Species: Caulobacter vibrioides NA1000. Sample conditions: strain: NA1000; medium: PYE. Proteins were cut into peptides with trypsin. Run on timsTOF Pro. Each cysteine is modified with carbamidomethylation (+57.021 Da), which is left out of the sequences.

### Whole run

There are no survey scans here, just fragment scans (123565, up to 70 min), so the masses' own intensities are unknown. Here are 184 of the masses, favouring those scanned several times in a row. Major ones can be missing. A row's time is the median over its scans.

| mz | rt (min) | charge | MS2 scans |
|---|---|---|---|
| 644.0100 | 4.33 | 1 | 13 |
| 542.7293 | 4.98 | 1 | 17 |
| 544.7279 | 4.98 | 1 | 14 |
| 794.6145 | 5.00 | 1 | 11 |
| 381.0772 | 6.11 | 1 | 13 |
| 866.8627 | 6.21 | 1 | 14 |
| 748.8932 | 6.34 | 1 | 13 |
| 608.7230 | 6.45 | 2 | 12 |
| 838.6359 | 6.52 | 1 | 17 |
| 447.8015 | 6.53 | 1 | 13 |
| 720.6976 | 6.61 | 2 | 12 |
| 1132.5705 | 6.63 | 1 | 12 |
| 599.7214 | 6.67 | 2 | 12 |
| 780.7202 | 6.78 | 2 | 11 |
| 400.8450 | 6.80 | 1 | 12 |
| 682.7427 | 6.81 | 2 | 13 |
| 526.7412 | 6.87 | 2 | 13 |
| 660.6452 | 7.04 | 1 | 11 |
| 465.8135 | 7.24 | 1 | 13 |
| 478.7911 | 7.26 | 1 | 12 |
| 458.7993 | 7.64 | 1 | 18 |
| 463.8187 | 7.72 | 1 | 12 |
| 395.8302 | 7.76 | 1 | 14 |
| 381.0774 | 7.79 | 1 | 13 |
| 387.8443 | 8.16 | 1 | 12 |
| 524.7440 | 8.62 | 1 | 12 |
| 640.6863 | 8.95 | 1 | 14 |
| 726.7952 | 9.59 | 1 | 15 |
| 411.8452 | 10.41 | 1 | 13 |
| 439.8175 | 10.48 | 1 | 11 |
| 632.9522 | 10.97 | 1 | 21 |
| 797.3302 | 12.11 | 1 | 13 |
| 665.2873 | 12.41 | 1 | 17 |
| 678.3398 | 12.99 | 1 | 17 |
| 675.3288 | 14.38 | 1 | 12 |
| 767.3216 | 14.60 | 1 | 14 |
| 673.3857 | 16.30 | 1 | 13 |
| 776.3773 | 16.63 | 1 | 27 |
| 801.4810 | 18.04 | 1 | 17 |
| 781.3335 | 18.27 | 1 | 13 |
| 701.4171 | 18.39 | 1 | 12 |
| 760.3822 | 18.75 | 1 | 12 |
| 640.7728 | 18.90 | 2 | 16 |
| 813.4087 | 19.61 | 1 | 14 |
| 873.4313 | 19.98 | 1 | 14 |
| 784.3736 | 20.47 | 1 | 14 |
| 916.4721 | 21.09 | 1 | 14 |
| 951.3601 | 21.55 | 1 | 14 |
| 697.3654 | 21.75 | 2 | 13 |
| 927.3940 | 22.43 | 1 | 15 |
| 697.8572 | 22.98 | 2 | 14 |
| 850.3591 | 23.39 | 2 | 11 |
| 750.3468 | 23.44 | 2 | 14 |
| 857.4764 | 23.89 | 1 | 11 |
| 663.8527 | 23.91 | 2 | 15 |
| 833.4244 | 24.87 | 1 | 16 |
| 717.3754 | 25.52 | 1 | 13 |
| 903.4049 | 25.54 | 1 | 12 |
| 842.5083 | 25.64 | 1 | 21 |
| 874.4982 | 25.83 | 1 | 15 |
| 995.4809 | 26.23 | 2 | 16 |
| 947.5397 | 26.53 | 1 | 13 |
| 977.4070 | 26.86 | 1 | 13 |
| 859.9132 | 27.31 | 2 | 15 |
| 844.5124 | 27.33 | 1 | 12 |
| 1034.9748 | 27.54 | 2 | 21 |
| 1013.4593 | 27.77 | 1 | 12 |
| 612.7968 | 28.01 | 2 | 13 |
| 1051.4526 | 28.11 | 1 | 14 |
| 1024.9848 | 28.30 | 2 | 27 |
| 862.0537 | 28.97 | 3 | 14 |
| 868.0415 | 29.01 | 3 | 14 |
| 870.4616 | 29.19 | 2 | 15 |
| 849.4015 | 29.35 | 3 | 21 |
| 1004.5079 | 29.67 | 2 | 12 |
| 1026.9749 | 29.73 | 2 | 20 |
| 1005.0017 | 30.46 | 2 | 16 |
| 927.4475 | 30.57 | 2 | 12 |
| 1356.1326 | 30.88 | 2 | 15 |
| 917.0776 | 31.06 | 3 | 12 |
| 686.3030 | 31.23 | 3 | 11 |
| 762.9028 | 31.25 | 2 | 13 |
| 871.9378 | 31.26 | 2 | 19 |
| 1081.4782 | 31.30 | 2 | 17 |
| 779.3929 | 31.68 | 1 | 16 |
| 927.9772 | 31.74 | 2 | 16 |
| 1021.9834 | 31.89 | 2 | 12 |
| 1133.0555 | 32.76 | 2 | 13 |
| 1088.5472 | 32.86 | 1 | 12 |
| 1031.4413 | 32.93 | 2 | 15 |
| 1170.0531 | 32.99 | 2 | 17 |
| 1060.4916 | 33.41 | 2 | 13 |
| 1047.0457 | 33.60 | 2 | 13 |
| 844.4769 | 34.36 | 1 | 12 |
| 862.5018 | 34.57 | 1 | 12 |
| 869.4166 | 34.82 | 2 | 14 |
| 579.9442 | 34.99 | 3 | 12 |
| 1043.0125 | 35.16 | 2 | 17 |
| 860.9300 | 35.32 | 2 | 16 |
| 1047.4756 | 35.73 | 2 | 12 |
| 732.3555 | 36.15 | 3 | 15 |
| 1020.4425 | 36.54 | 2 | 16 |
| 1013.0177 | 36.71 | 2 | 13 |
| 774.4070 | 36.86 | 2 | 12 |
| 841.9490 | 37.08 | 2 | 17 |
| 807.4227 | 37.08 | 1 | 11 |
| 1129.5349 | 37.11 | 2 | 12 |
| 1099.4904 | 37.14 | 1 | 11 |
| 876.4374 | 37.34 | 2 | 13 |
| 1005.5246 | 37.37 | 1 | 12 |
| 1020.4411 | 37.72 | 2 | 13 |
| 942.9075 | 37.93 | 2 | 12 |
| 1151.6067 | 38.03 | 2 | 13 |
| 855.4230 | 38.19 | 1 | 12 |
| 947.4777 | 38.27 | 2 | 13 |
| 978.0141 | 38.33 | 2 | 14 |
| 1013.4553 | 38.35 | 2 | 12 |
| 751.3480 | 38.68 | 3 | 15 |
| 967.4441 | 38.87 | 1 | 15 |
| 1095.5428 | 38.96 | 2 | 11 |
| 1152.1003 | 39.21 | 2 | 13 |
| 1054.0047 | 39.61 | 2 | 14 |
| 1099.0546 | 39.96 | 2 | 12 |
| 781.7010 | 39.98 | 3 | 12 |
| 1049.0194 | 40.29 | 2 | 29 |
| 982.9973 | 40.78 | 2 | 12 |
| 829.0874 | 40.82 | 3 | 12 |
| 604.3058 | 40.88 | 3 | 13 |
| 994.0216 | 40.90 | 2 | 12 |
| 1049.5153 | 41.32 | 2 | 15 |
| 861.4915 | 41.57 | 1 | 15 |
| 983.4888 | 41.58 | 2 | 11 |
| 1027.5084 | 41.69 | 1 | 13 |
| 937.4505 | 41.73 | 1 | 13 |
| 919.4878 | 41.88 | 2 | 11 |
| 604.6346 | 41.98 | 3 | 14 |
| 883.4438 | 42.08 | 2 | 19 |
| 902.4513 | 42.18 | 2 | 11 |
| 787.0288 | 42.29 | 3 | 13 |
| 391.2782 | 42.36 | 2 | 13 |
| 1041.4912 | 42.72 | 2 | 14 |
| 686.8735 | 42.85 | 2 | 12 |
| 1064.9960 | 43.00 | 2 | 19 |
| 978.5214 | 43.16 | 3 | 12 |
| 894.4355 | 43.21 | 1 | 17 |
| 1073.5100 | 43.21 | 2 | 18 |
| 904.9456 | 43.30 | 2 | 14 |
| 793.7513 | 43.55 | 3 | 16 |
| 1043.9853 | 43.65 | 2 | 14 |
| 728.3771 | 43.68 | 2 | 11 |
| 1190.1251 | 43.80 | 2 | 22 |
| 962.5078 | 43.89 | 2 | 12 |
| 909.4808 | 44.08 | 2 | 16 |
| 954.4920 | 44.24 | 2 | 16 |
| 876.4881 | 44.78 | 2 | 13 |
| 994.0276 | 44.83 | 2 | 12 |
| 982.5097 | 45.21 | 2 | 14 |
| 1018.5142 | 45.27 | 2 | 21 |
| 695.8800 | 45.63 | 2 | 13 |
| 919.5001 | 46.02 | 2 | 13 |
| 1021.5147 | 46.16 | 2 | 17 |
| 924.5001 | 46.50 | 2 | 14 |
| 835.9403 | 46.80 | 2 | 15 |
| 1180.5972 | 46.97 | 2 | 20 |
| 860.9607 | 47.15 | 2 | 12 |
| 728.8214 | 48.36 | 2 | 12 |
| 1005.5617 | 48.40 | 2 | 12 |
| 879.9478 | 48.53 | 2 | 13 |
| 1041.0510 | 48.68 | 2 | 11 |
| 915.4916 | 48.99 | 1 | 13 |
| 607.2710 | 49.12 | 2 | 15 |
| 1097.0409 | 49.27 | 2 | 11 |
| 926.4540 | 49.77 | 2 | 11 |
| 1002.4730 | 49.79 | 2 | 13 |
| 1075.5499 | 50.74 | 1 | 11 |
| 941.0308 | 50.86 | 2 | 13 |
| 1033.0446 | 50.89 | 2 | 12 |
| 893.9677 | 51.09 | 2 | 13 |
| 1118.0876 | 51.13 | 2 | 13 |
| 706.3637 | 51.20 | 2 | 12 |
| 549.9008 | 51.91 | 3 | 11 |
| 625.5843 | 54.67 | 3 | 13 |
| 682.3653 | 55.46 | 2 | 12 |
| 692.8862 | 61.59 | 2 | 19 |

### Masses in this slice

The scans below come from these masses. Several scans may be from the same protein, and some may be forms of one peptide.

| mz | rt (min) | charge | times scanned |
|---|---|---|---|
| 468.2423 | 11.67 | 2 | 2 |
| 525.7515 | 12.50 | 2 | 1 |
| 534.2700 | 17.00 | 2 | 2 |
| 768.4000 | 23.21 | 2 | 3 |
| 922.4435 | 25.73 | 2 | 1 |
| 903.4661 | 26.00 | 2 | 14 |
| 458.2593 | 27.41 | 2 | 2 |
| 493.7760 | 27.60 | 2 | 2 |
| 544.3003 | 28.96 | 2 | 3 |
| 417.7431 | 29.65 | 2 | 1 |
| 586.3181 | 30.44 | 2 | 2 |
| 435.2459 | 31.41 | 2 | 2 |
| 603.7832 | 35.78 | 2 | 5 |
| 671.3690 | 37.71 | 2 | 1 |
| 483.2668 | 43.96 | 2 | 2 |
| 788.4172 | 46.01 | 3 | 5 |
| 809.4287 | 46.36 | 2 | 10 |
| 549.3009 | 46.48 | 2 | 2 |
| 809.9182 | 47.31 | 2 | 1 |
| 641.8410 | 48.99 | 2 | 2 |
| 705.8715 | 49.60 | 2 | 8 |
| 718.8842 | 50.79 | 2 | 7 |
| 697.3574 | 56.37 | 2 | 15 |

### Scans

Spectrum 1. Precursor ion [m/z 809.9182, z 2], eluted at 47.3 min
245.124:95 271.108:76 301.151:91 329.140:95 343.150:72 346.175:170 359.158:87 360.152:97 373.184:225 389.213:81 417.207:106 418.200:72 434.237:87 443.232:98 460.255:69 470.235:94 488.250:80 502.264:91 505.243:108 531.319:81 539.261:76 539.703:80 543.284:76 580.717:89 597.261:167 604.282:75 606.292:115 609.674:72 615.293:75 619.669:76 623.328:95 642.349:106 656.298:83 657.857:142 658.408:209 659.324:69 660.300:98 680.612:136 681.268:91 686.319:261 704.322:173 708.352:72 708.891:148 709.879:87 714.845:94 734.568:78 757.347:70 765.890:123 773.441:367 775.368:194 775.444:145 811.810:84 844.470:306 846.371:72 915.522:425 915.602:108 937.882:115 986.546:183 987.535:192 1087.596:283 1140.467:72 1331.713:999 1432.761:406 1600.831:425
What each peak is:
internal TPF: 346.18
internal PFTAA: 488.25
y13-17^2+: 657.86
y6: 658.41
b7-18: 686.32
b7: 704.32
b8-18: 757.35
y15-17^2+: 765.89
y7: 773.44
b8: 775.37
y8: 844.47
y9: 915.52
y10: 986.55
y11: 1087.60
y13: 1331.71
y14: 1432.76
Best hit: AN(+0.98)TPFTAAADIDLAVK
Chance of being right: 0.95
From: S-layer protein (rsaA, P35828)

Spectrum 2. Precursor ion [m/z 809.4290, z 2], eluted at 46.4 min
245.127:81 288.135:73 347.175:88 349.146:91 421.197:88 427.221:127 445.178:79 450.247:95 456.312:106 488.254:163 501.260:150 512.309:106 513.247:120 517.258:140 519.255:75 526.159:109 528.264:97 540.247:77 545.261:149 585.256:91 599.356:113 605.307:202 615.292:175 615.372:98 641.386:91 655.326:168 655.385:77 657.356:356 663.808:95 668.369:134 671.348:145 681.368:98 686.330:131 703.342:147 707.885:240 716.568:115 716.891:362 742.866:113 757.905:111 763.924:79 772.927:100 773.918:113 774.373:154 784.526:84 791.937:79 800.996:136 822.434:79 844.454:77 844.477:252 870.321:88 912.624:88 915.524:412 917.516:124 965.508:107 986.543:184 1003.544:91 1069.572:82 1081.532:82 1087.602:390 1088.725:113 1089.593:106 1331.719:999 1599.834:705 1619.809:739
Against scan 1, the neutral mass is about 0.98 Da lighter. Shared peaks include that scan's y8, y9, y10, y11 and y13. Shifted by that mass: that scan's b7 to 703.34, b8 to 774.37.
What each peak is:
internal PFTAA: 488.25
b5-18: 513.25
y6-17: 641.39
y13-18^2+: 657.36
b7: 703.34
y14-18^2+: 707.89
y14^2+: 716.89
y15^2+: 773.92
b8: 774.37
y8: 844.48
y9: 915.52
y10: 986.54
y11-18: 1069.57
y11: 1087.60
y13: 1331.72
Best hit: ANTPFTAAADIDLAVK
Chance of being right: 0.90
From: S-layer protein (rsaA, P35828)

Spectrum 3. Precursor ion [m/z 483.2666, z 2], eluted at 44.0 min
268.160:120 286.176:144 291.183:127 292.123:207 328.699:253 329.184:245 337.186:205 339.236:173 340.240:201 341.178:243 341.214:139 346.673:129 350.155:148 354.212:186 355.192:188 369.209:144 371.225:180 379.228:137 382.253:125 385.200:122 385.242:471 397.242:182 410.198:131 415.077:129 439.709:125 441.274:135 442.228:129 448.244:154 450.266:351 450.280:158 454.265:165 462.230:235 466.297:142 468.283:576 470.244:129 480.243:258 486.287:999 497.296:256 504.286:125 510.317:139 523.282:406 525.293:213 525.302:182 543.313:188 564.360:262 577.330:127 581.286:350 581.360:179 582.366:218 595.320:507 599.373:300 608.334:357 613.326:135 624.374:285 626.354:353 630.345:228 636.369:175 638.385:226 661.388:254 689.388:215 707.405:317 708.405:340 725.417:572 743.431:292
What each peak is:
b3-18: 268.16
b3: 286.18
y3-18: 292.12
internal VTLG: 371.23
b4: 385.24
y5-18: 462.23
b5-18: 468.28
y5: 480.24
b5: 486.29
y6: 581.29
b6-18: 581.36
b6: 599.37
b7-18: 638.39
b8-18: 725.42
b8: 743.43
Best hit: IATVTLGSFG
Chance of being right: 0.98
From: S-layer protein (rsaA, P35828)

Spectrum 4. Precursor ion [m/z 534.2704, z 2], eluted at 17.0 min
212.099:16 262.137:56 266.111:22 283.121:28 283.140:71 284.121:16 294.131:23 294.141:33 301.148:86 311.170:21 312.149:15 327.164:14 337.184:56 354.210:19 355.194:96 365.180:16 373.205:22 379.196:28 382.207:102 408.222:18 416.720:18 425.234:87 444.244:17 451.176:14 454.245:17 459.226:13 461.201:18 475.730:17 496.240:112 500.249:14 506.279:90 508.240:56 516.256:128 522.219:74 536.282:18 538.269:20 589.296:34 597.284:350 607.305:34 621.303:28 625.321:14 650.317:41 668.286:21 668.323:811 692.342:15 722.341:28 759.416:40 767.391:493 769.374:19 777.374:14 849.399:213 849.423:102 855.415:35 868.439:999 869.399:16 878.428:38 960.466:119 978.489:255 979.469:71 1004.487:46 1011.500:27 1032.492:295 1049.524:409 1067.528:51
What each peak is:
y2: 262.14
b3-18: 283.14
b3-17: 284.12
b3: 301.15
internal TVAT: 373.21
b4-18: 382.21
y4: 496.24
y5: 597.28
b7-18: 625.32
y6-18: 650.32
y6: 668.32
y7: 767.39
y8: 868.44
y9-18: 978.49
y9-17: 979.47
precursor: 1067.53
Best hit: AQTVATAYDK
Chance of being right: 0.99
From: S-layer protein (rsaA, P35828)

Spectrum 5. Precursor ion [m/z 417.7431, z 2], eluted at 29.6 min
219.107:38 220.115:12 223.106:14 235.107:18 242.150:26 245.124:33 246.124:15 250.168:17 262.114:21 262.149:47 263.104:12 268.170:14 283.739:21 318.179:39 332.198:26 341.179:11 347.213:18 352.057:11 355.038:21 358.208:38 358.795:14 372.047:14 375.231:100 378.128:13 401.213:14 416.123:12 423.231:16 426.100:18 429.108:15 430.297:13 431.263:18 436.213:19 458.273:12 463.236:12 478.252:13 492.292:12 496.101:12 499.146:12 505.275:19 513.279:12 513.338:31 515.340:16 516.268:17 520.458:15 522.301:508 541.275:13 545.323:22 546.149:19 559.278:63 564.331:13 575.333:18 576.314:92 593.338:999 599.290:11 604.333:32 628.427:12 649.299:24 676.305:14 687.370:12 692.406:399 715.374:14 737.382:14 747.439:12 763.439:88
What each peak is:
b3: 242.15
y2-17: 245.12
y2: 262.15
internal VAF: 318.18
internal AFL: 332.20
y3-17: 358.21
y3: 375.23
internal VAFL: 431.26
y4-17: 505.28
y4: 522.30
y5-18: 575.33
y5-17: 576.31
y5: 593.34
y6: 692.41
y7: 763.44
Best hit: AAVAFLSR
Chance of being right: 0.99
From: S-layer protein (rsaA, P35828)

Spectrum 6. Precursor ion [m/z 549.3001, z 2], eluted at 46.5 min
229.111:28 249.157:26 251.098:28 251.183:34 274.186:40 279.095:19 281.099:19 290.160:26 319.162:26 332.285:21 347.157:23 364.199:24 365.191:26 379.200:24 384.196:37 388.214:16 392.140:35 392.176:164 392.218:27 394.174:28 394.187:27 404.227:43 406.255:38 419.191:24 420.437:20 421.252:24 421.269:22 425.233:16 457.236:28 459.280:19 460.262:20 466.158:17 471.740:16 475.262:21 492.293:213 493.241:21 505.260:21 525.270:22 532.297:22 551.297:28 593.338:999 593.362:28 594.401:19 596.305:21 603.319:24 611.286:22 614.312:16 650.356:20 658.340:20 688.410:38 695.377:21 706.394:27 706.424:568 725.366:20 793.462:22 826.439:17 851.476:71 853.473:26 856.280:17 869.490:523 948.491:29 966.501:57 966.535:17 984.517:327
What each peak is:
y2: 274.19
internal DY: 279.10
b3: 392.18
y3-17: 404.23
y3: 421.25
y4-17: 475.26
y4: 492.29
b4: 505.26
y5: 593.34
y6-18: 688.41
y6: 706.42
y7-18: 851.48
y7: 869.49
y8-18: 966.50
y8: 984.52
Best hit: IDYLTAFVR
Chance of being right: 0.99
From: S-layer protein (rsaA, P35828)

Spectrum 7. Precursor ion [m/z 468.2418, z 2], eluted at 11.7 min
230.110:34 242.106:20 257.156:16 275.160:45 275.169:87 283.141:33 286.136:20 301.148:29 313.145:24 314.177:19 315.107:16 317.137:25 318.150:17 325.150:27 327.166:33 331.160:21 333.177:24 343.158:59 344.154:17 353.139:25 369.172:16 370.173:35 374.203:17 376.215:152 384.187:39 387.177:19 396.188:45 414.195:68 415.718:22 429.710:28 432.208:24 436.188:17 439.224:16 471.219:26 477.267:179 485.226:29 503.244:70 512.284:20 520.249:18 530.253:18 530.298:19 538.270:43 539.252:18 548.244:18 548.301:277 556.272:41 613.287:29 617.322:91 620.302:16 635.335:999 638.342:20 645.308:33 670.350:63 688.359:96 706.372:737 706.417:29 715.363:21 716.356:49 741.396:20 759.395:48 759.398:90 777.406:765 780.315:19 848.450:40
What each peak is:
b3: 230.11
y3: 275.17
b4-18: 283.14
b4: 301.15
internal ASAT: 331.16
b5-18: 370.17
y4: 376.22
y10-18^2+: 415.72
y5: 477.27
y6-18: 530.30
y6: 548.30
y7-18: 617.32
y7: 635.34
y8-18: 688.36
y8: 706.37
y9-18: 759.40
y9: 777.41
y10: 848.45
Best hit: SAAASATTAGK
Chance of being right: 0.99
From: S-layer protein (rsaA, P35828)

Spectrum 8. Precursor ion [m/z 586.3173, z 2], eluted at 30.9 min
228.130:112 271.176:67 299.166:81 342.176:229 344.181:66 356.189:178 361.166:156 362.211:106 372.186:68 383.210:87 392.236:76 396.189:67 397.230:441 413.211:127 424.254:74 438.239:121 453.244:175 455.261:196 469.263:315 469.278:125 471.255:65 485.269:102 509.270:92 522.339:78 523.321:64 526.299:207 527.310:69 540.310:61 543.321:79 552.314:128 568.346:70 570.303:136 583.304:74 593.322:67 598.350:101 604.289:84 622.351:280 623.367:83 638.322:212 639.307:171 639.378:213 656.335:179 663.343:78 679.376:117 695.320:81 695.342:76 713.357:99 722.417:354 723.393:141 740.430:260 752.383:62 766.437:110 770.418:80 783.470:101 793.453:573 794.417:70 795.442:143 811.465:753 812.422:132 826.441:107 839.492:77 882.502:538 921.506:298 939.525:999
What each peak is:
internal GNAV: 342.18
internal IGNA: 356.19
y4: 361.17
b5: 469.28
b6: 568.35
y7: 604.29
b7-17: 622.35
b7: 639.38
b8-18: 722.42
b8-17: 723.39
b8: 740.43
a9: 783.47
b9-18: 793.45
b9: 811.47
b10: 882.50
b11-18: 921.51
b11: 939.53
Best hit: IIGNAVATAAGVD
Chance of being right: 0.99
From: S-layer protein (rsaA, P35828)

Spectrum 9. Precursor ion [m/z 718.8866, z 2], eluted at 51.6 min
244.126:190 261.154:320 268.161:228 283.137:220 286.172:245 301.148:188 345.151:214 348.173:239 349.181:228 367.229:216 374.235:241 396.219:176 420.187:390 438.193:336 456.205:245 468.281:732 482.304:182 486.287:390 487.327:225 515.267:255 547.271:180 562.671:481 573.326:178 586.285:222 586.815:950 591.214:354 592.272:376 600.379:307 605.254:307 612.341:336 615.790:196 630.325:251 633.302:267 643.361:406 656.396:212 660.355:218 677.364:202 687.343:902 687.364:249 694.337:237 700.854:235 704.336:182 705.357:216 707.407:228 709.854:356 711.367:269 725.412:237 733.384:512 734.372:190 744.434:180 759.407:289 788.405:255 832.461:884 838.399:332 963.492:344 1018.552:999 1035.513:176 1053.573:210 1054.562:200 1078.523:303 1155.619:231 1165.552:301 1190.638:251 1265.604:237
What each peak is:
internal AAT: 244.13
b3-18: 268.16
b3: 286.17
internal GAAT: 301.15
y3: 348.17
b4-18: 367.23
b5-18: 468.28
b5: 486.29
y6: 547.27
b7: 656.40
y7: 694.34
b8-18: 725.41
y9: 838.40
b11: 1018.55
b13: 1190.64
Best hit: IATVTLGSFGAATID
Chance of being right: 0.99
From: S-layer protein (rsaA, P35828)

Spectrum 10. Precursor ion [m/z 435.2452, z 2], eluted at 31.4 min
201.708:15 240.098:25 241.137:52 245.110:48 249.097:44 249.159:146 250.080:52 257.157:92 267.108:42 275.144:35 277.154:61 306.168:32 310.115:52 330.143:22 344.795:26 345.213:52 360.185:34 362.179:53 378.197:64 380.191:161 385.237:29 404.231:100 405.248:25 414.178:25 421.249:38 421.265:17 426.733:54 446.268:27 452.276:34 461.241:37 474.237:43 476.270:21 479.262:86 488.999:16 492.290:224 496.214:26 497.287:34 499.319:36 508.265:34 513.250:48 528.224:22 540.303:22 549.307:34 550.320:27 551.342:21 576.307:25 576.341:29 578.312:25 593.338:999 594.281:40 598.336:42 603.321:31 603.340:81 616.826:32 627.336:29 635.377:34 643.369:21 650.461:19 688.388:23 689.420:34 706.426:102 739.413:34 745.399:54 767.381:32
Against scan 6, this peptide measures about 228.11 Da lighter. Shared peaks include that scan's y3, y4, y5 and y6. Shifted by that mass: that scan's b4 to 277.15 (b2 here).
What each peak is:
a2: 249.16
y2-17: 257.16
b2: 277.15
b3-18: 360.19
b3: 378.20
y3-17: 404.23
y3: 421.25
precursor-17^2+: 426.73
y4: 492.29
y5-17: 576.31
y5: 593.34
y6: 706.43
Best hit: YLTAFVR
Chance of being right: 0.90
From: S-layer protein (rsaA, P35828)

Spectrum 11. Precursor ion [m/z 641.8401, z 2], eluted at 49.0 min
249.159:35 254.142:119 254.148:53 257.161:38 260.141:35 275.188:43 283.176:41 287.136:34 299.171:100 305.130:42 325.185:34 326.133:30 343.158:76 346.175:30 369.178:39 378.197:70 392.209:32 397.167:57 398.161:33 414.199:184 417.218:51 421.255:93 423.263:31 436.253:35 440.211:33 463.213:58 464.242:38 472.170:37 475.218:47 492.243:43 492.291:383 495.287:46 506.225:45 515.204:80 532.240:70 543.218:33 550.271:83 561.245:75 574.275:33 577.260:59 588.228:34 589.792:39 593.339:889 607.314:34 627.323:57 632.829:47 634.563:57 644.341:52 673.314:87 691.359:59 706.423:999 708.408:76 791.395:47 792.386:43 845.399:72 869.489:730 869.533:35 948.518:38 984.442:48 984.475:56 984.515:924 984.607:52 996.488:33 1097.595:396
Compared with scan 6, the neutral mass is about 185.08 Da heavier. Recurring here: that scan's y3, y4, y5, y6, y7 and y8. Shifted by that mass: scan 6's b3 to 577.26 (b5 here).
What each peak is:
y2-17: 257.16
b3: 299.17
internal NID: 343.16
b4-17: 397.17
b4: 414.20
y3: 421.26
y4: 492.29
internal NIDY: 506.23
b5: 577.26
y5: 593.34
b6-17: 673.31
y6: 706.42
b7: 791.40
b8-17: 845.40
y7: 869.49
y8: 984.52
y9: 1097.60
Best hit: ANIDYLTAFVR
Chance of being right: 0.99
From: S-layer protein (rsaA, P35828)

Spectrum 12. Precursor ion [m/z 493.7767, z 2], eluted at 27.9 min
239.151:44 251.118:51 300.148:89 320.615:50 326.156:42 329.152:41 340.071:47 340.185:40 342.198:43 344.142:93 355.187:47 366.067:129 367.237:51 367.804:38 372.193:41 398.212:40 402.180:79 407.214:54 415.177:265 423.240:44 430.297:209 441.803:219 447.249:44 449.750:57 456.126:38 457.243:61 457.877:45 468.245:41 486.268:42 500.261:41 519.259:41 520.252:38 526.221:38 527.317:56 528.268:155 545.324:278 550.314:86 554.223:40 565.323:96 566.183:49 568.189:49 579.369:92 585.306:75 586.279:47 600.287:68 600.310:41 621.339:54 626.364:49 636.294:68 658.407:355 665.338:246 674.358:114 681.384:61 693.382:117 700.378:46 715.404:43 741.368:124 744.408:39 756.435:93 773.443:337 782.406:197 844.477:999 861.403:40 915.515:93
Relative to scan 1, the neutral mass is about 632.28 Da lighter. Shared peaks include scan 1's y6, y7, y8 and y9.
What each peak is:
b4: 329.15
internal DID: 344.14
internal ADID: 415.18
y4: 430.30
y9-17^2+: 449.75
y5-18: 527.32
y5: 545.32
y6: 658.41
b8: 741.37
y7: 773.44
y8: 844.48
y9: 915.52
Best hit: AAADIDLAVK
Chance of being right: 0.99
From: S-layer protein (rsaA, P35828)

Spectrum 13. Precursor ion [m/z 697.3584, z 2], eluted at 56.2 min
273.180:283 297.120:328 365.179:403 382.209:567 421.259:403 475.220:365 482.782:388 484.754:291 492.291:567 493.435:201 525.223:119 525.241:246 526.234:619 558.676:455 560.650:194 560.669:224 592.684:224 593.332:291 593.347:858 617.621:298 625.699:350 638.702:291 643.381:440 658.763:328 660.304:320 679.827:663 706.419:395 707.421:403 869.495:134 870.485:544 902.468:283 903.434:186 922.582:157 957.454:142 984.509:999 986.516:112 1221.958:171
Against scan 11, the neutral mass is about 111.04 Da heavier. Shared peaks include that scan's y3, y4, y5, y6, y7 and y8.
What each peak is:
b3: 297.12
y3: 421.26
y4: 492.29
b5: 525.22
y5: 593.35
y6: 706.42
y7: 869.50
y8: 984.51
Best hit: (-17.03)-QANIDYLTAFVR
Chance of being right: 0.99
From: S-layer protein (rsaA, P35828)

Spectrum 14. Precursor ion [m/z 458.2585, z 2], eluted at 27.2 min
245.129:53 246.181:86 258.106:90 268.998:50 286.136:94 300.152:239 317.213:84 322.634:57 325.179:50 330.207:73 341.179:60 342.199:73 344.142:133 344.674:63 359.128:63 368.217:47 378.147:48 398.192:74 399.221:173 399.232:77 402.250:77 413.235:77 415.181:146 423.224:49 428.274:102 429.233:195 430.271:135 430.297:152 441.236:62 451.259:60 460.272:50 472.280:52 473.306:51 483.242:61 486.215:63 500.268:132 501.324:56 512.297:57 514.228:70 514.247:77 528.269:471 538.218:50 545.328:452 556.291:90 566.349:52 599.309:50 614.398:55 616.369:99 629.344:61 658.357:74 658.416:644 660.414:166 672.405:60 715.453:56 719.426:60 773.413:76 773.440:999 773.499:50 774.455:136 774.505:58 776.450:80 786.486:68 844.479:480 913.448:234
Against scan 12, this peptide measures about 71.04 Da lighter. Shared peaks include scan 12's y4, y5, y6, y7 and y8.
What each peak is:
y2: 246.18
b3: 258.11
internal ADI: 300.15
y3: 317.21
internal IDL: 342.20
internal DID: 344.14
internal DLAV: 399.22
internal IDLA: 413.24
internal ADID: 415.18
y4: 430.30
b5: 486.22
y5: 545.33
b6: 599.31
y6: 658.42
y7: 773.44
y8: 844.48
Best hit: AADIDLAVK
Chance of being right: 0.99
From: S-layer protein (rsaA, P35828)

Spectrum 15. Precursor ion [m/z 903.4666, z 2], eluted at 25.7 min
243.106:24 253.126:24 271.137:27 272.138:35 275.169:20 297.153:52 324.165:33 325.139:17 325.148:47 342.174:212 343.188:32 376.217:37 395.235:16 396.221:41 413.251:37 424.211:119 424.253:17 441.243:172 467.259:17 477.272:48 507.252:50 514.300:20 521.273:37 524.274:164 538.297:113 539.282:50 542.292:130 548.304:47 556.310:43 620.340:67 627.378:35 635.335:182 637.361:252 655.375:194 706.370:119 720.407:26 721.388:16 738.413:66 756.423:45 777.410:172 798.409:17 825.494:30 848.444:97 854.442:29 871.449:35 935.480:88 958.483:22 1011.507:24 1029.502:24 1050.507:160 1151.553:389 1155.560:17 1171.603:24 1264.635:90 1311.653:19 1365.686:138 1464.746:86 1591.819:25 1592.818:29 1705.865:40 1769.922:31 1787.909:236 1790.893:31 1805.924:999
Relative to scan 7, this peptide measures about 870.45 Da heavier. Shared peaks include scan 7's y3, y4, y5, y6, y7, y8, y9 and y10. Moved by the same mass: scan 7's b4 to 1171.60 (b13 here).
What each peak is:
internal NGA: 243.11
b3-18: 253.13
b3: 271.14
y3: 275.17
b4-18: 324.17
b4-17: 325.15
b4: 342.17
y4: 376.22
a5: 413.25
b5: 441.24
y5: 477.27
a6: 514.30
b6-18: 524.27
b6: 542.29
y6: 548.30
a7: 627.38
y7: 635.34
b7-18: 637.36
b7: 655.38
y8: 706.37
b8-18: 738.41
b8: 756.42
y9: 777.41
y10: 848.44
b9: 871.45
y11: 935.48
b10: 958.48
b11-18: 1011.51
y12: 1050.51
y13: 1151.55
b13: 1171.60
y14: 1264.64
b15-18: 1311.65
y15: 1365.69
y16: 1464.75
y18: 1592.82
precursor: 1805.92
Best hit: VNGAVTITDSAAASATTAGK
Chance of being right: 0.99
From: S-layer protein (rsaA, P35828)

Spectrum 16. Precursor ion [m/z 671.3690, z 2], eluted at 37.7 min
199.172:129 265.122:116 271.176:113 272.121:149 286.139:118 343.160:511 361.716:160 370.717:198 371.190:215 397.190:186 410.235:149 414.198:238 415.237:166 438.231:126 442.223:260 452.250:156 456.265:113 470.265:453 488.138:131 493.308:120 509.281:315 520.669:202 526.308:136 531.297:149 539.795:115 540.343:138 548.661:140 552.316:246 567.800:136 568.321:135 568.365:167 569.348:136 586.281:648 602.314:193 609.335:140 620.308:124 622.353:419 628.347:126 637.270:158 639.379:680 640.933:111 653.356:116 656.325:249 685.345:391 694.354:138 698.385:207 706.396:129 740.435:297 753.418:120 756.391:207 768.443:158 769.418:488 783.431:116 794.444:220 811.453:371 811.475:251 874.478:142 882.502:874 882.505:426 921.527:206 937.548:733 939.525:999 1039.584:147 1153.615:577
Relative to scan 8, the neutral mass is about 170.10 Da heavier. The peaks in common include scan 8's b7, b8, b9, b10 and b11.
What each peak is:
y3-18: 286.14
internal AGVD: 343.16
internal GVDV: 371.19
y5-18: 442.22
b5-17: 452.25
y7: 602.31
b7-17: 622.35
b7: 639.38
y8-18: 685.35
b8: 740.44
y9-18: 756.39
b9-17: 794.44
b9: 811.48
b10: 882.51
b11-18: 921.53
b11: 939.53
b13: 1153.62
Best hit: IIGNAVATAAGVDVA
Chance of being right: 0.90
From: S-layer protein (rsaA, P35828)

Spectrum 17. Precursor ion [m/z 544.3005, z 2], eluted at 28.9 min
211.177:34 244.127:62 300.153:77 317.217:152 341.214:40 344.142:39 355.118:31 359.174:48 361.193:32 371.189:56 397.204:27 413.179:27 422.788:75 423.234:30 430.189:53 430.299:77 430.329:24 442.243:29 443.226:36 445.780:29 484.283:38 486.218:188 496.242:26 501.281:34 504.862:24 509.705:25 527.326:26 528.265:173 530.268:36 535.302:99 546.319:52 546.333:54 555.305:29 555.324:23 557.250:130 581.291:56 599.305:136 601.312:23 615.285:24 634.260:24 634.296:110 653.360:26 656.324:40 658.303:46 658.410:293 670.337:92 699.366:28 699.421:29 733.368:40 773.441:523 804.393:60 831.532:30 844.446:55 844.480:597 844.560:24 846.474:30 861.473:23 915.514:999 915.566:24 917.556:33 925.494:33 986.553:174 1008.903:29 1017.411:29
Relative to scan 12, the neutral mass is about 101.05 Da heavier. The peaks in common include that scan's y4, y6, y7, y8 and y9. Shifted by that mass: that scan's b4 to 430.19 (b5 here).
What each peak is:
b3: 244.13
internal ADI: 300.15
y3: 317.22
internal DID: 344.14
internal AADI: 371.19
b5: 430.19
y4: 430.30
y5-18: 527.33
precursor-18^2+: 535.30
b7: 658.30
y6: 658.41
y7: 773.44
y8: 844.48
y9: 915.51
y10: 986.55
Best hit: TAAADIDLAVK
Chance of being right: 0.99
From: S-layer protein (rsaA, P35828)

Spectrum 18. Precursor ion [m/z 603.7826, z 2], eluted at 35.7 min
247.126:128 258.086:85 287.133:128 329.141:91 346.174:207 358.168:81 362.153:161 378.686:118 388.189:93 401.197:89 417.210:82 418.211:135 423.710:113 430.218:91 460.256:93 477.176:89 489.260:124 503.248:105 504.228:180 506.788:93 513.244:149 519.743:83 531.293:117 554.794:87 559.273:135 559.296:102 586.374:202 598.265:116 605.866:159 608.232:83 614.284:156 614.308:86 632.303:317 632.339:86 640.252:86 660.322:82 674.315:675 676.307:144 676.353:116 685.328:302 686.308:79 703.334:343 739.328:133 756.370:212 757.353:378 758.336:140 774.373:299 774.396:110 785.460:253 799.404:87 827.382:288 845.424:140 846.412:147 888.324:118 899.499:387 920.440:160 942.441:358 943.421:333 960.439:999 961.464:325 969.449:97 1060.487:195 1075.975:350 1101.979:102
Compared with scan 2, the neutral mass is about 411.29 Da lighter. Shared peaks include that scan's b7 and b8. Moved by the same mass: scan 2's y9 to 504.23 (y5 here), y11 to 676.31 (y7 here), y13 to 920.44 (y9 here).
What each peak is:
y2: 247.13
b3: 287.13
internal AAAD: 329.14
internal TPF: 346.17
y3: 362.15
internal PFTA: 417.21
y5: 504.23
b5-18: 513.24
b6-18: 614.28
b6: 632.30
y7: 676.31
b7-18: 685.33
b7-17: 686.31
b7: 703.33
b8-18: 756.37
b8-17: 757.35
b8: 774.37
b9: 845.42
y9: 920.44
b10-18: 942.44
b10-17: 943.42
b10: 960.44
Best hit: ANTPFTAAADID
Chance of being right: 0.99
From: S-layer protein (rsaA, P35828)

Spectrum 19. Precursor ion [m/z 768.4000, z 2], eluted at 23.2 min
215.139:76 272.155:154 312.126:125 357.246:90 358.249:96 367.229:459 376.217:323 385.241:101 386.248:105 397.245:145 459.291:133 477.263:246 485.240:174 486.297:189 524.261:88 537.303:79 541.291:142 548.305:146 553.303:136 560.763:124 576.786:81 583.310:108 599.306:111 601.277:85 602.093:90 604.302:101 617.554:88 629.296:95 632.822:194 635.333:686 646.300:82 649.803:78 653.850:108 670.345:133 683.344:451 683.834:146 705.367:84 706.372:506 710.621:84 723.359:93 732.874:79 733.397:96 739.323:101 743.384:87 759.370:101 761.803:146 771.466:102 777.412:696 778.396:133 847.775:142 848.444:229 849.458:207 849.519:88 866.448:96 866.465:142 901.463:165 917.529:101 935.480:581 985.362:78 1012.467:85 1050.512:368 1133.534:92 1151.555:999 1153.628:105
Relative to scan 15, the neutral mass is about 270.13 Da lighter. The peaks in common include scan 15's y6, y7, y8, y9, y10, y11, y12 and y13. Shifted by that mass: scan 15's b6 to 272.16 (b3 here), b7 to 385.24 (b4 here), b8 to 486.30 (b5 here), b13 to 901.46 (b10 here).
What each peak is:
internal TI: 215.14
b3: 272.16
b4-18: 367.23
y4: 376.22
b4: 385.24
y5: 477.26
b5: 486.30
y6: 548.31
b6-18: 583.31
y14^2+: 632.82
y7: 635.33
b7-18: 670.35
y15^2+: 683.34
y8: 706.37
y16^2+: 732.87
y9: 777.41
y10: 848.44
b10: 901.46
y11: 935.48
y12: 1050.51
y13-18: 1133.53
y13: 1151.56
Best hit: AVTITDSAAASATTAGK
Chance of being right: 0.99
From: S-layer protein (rsaA, P35828)

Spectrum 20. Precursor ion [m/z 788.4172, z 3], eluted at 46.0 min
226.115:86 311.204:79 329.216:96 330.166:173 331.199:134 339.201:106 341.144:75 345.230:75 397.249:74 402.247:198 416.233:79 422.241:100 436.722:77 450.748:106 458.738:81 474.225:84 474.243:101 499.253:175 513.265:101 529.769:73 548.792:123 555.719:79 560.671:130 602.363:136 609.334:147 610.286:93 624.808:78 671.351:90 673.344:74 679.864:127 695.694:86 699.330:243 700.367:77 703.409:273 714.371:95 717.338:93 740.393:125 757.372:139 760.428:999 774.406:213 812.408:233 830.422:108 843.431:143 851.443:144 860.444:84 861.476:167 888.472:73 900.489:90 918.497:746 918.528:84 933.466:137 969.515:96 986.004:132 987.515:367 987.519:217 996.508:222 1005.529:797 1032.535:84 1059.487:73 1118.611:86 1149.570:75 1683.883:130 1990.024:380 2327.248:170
What each peak is:
b3-18: 226.12
internal TID: 330.17
b4-18: 339.20
y4: 402.25
y9-18^2+: 422.24
y10-18^2+: 450.75
y6: 602.36
b8-18: 699.33
y7: 703.41
b8: 717.34
y8: 760.43
b9-18: 812.41
b9: 830.42
y9: 861.48
y10-18: 900.49
y10: 918.50
y11-18: 987.52
y11: 1005.53
y12: 1118.61
Best hit: AATIDSSALTTVNLSGTGTSLGIGR
Chance of being right: 0.99
From: S-layer protein (rsaA, P35828)

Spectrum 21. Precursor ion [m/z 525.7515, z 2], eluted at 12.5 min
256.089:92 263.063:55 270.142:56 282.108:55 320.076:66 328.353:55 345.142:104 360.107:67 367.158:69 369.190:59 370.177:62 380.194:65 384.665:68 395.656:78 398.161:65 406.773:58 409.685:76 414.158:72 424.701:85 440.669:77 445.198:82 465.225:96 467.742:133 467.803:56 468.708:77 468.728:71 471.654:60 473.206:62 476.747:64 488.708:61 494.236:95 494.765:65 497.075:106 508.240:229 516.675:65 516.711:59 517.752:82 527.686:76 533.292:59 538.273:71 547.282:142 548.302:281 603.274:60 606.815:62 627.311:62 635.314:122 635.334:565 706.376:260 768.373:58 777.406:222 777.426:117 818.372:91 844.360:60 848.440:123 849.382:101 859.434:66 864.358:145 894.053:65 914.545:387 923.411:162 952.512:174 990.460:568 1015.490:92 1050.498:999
Against scan 7, this peptide measures about 115.02 Da heavier. Shared peaks include that scan's y6, y7, y8, y9 and y10.
What each peak is:
b3-18: 256.09
b4: 345.14
b5-18: 398.16
y6: 548.30
y7: 635.33
y8: 706.38
y9: 777.41
y10: 848.44
precursor: 1050.50
Best hit: DSAAASATTAGK
Chance of being right: 0.85
From: S-layer protein (rsaA, P35828)

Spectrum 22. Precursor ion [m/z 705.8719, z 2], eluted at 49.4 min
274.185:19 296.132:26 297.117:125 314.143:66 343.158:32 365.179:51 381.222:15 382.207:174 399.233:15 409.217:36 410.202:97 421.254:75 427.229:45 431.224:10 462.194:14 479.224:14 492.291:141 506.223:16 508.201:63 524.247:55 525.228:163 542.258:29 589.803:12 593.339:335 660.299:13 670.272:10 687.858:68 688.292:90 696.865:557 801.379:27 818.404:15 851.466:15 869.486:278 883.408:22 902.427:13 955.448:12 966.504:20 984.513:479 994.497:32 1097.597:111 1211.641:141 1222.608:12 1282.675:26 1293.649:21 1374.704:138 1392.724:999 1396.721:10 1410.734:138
Relative to scan 13, the neutral mass is about 17.03 Da heavier. The peaks in common include scan 13's y3, y4, y5, y7 and y8. Shifted by that mass: scan 13's b3 to 314.14, b5 to 542.26.
What each peak is:
y2: 274.19
b3-18: 296.13
b3-17: 297.12
b3: 314.14
internal NID: 343.16
a4: 399.23
b4-18: 409.22
b4-17: 410.20
y3: 421.25
b4: 427.23
y4: 492.29
internal NIDY: 506.22
b5-18: 524.25
b5-17: 525.23
b5: 542.26
y5: 593.34
b6-17: 688.29
precursor-18^2+: 696.87
b7-17: 801.38
b7: 818.40
y7: 869.49
b8-17: 902.43
y8-18: 966.50
y8: 984.51
y9: 1097.60
y10: 1211.64
y11: 1282.68
precursor: 1410.73
Best hit: QANIDYLTAFVR
Chance of being right: 0.99
From: S-layer protein (rsaA, P35828)

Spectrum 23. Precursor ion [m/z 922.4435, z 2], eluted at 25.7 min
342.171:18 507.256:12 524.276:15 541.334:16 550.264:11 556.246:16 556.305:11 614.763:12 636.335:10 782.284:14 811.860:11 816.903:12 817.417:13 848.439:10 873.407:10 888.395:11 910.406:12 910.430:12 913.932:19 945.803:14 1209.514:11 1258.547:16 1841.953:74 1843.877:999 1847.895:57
What each peak is:
b4: 342.17
b6-18: 524.28
y10: 848.44
precursor-17^2+: 913.93
precursor: 1843.88
Best hit: VNGAVTITDSAAASATTAGK with a potassium ion in place of a proton (+37.956 Da) (unlocalised)
Chance of being right: 0.40
From: S-layer protein (rsaA, P35828), if the peptide is right

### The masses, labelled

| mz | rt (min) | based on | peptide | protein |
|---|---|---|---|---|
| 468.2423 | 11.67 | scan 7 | SAAASATTAGK | rsaA |
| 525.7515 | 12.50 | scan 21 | DSAAASATTAGK | rsaA |
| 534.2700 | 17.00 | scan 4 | AQTVATAYDK | rsaA |
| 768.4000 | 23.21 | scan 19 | AVTITDSAAASATTAGK | rsaA |
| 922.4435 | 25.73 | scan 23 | VNGAVTITDSAAASATTAGK plus a potassium ion in place of a proton (+37.956 Da), site not determined (only a guess) | rsaA, if the peptide is right |
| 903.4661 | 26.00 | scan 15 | VNGAVTITDSAAASATTAGK | rsaA |
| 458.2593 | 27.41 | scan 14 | AADIDLAVK | rsaA |
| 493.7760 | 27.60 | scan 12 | AAADIDLAVK | rsaA |
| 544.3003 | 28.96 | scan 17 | TAAADIDLAVK | rsaA |
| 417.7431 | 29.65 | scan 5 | AAVAFLSR | rsaA |
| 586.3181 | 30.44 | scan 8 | IIGNAVATAAGVD | rsaA |
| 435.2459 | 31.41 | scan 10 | YLTAFVR | rsaA |
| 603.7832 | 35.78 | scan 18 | ANTPFTAAADID | rsaA |
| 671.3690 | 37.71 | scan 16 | IIGNAVATAAGVDVA | rsaA |
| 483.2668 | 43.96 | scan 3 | IATVTLGSFG | rsaA |
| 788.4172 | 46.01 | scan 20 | AATIDSSALTTVNLSGTGTSLGIGR | rsaA |
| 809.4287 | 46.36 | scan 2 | ANTPFTAAADIDLAVK | rsaA |
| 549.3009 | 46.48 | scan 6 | IDYLTAFVR | rsaA |
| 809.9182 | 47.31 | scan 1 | AN(+0.98)TPFTAAADIDLAVK | rsaA |
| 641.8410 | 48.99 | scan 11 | ANIDYLTAFVR | rsaA |
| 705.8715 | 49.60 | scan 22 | QANIDYLTAFVR | rsaA |
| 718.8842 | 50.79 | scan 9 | IATVTLGSFGAATID | rsaA |
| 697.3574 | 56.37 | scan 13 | (-17.03)-QANIDYLTAFVR | rsaA |

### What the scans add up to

- Scans 1, 2, 3, 4, 5, 6, 7, 8, 9, 10, 11, 12, 13, 14, 15, 16, 17, 18, 19, 20, 21 and 22: 20 peptides of S-layer protein (rsaA, P35828). These scans cover residues 133-193 and 475-529 of its 1026 residues. Scan 23 may belong here too.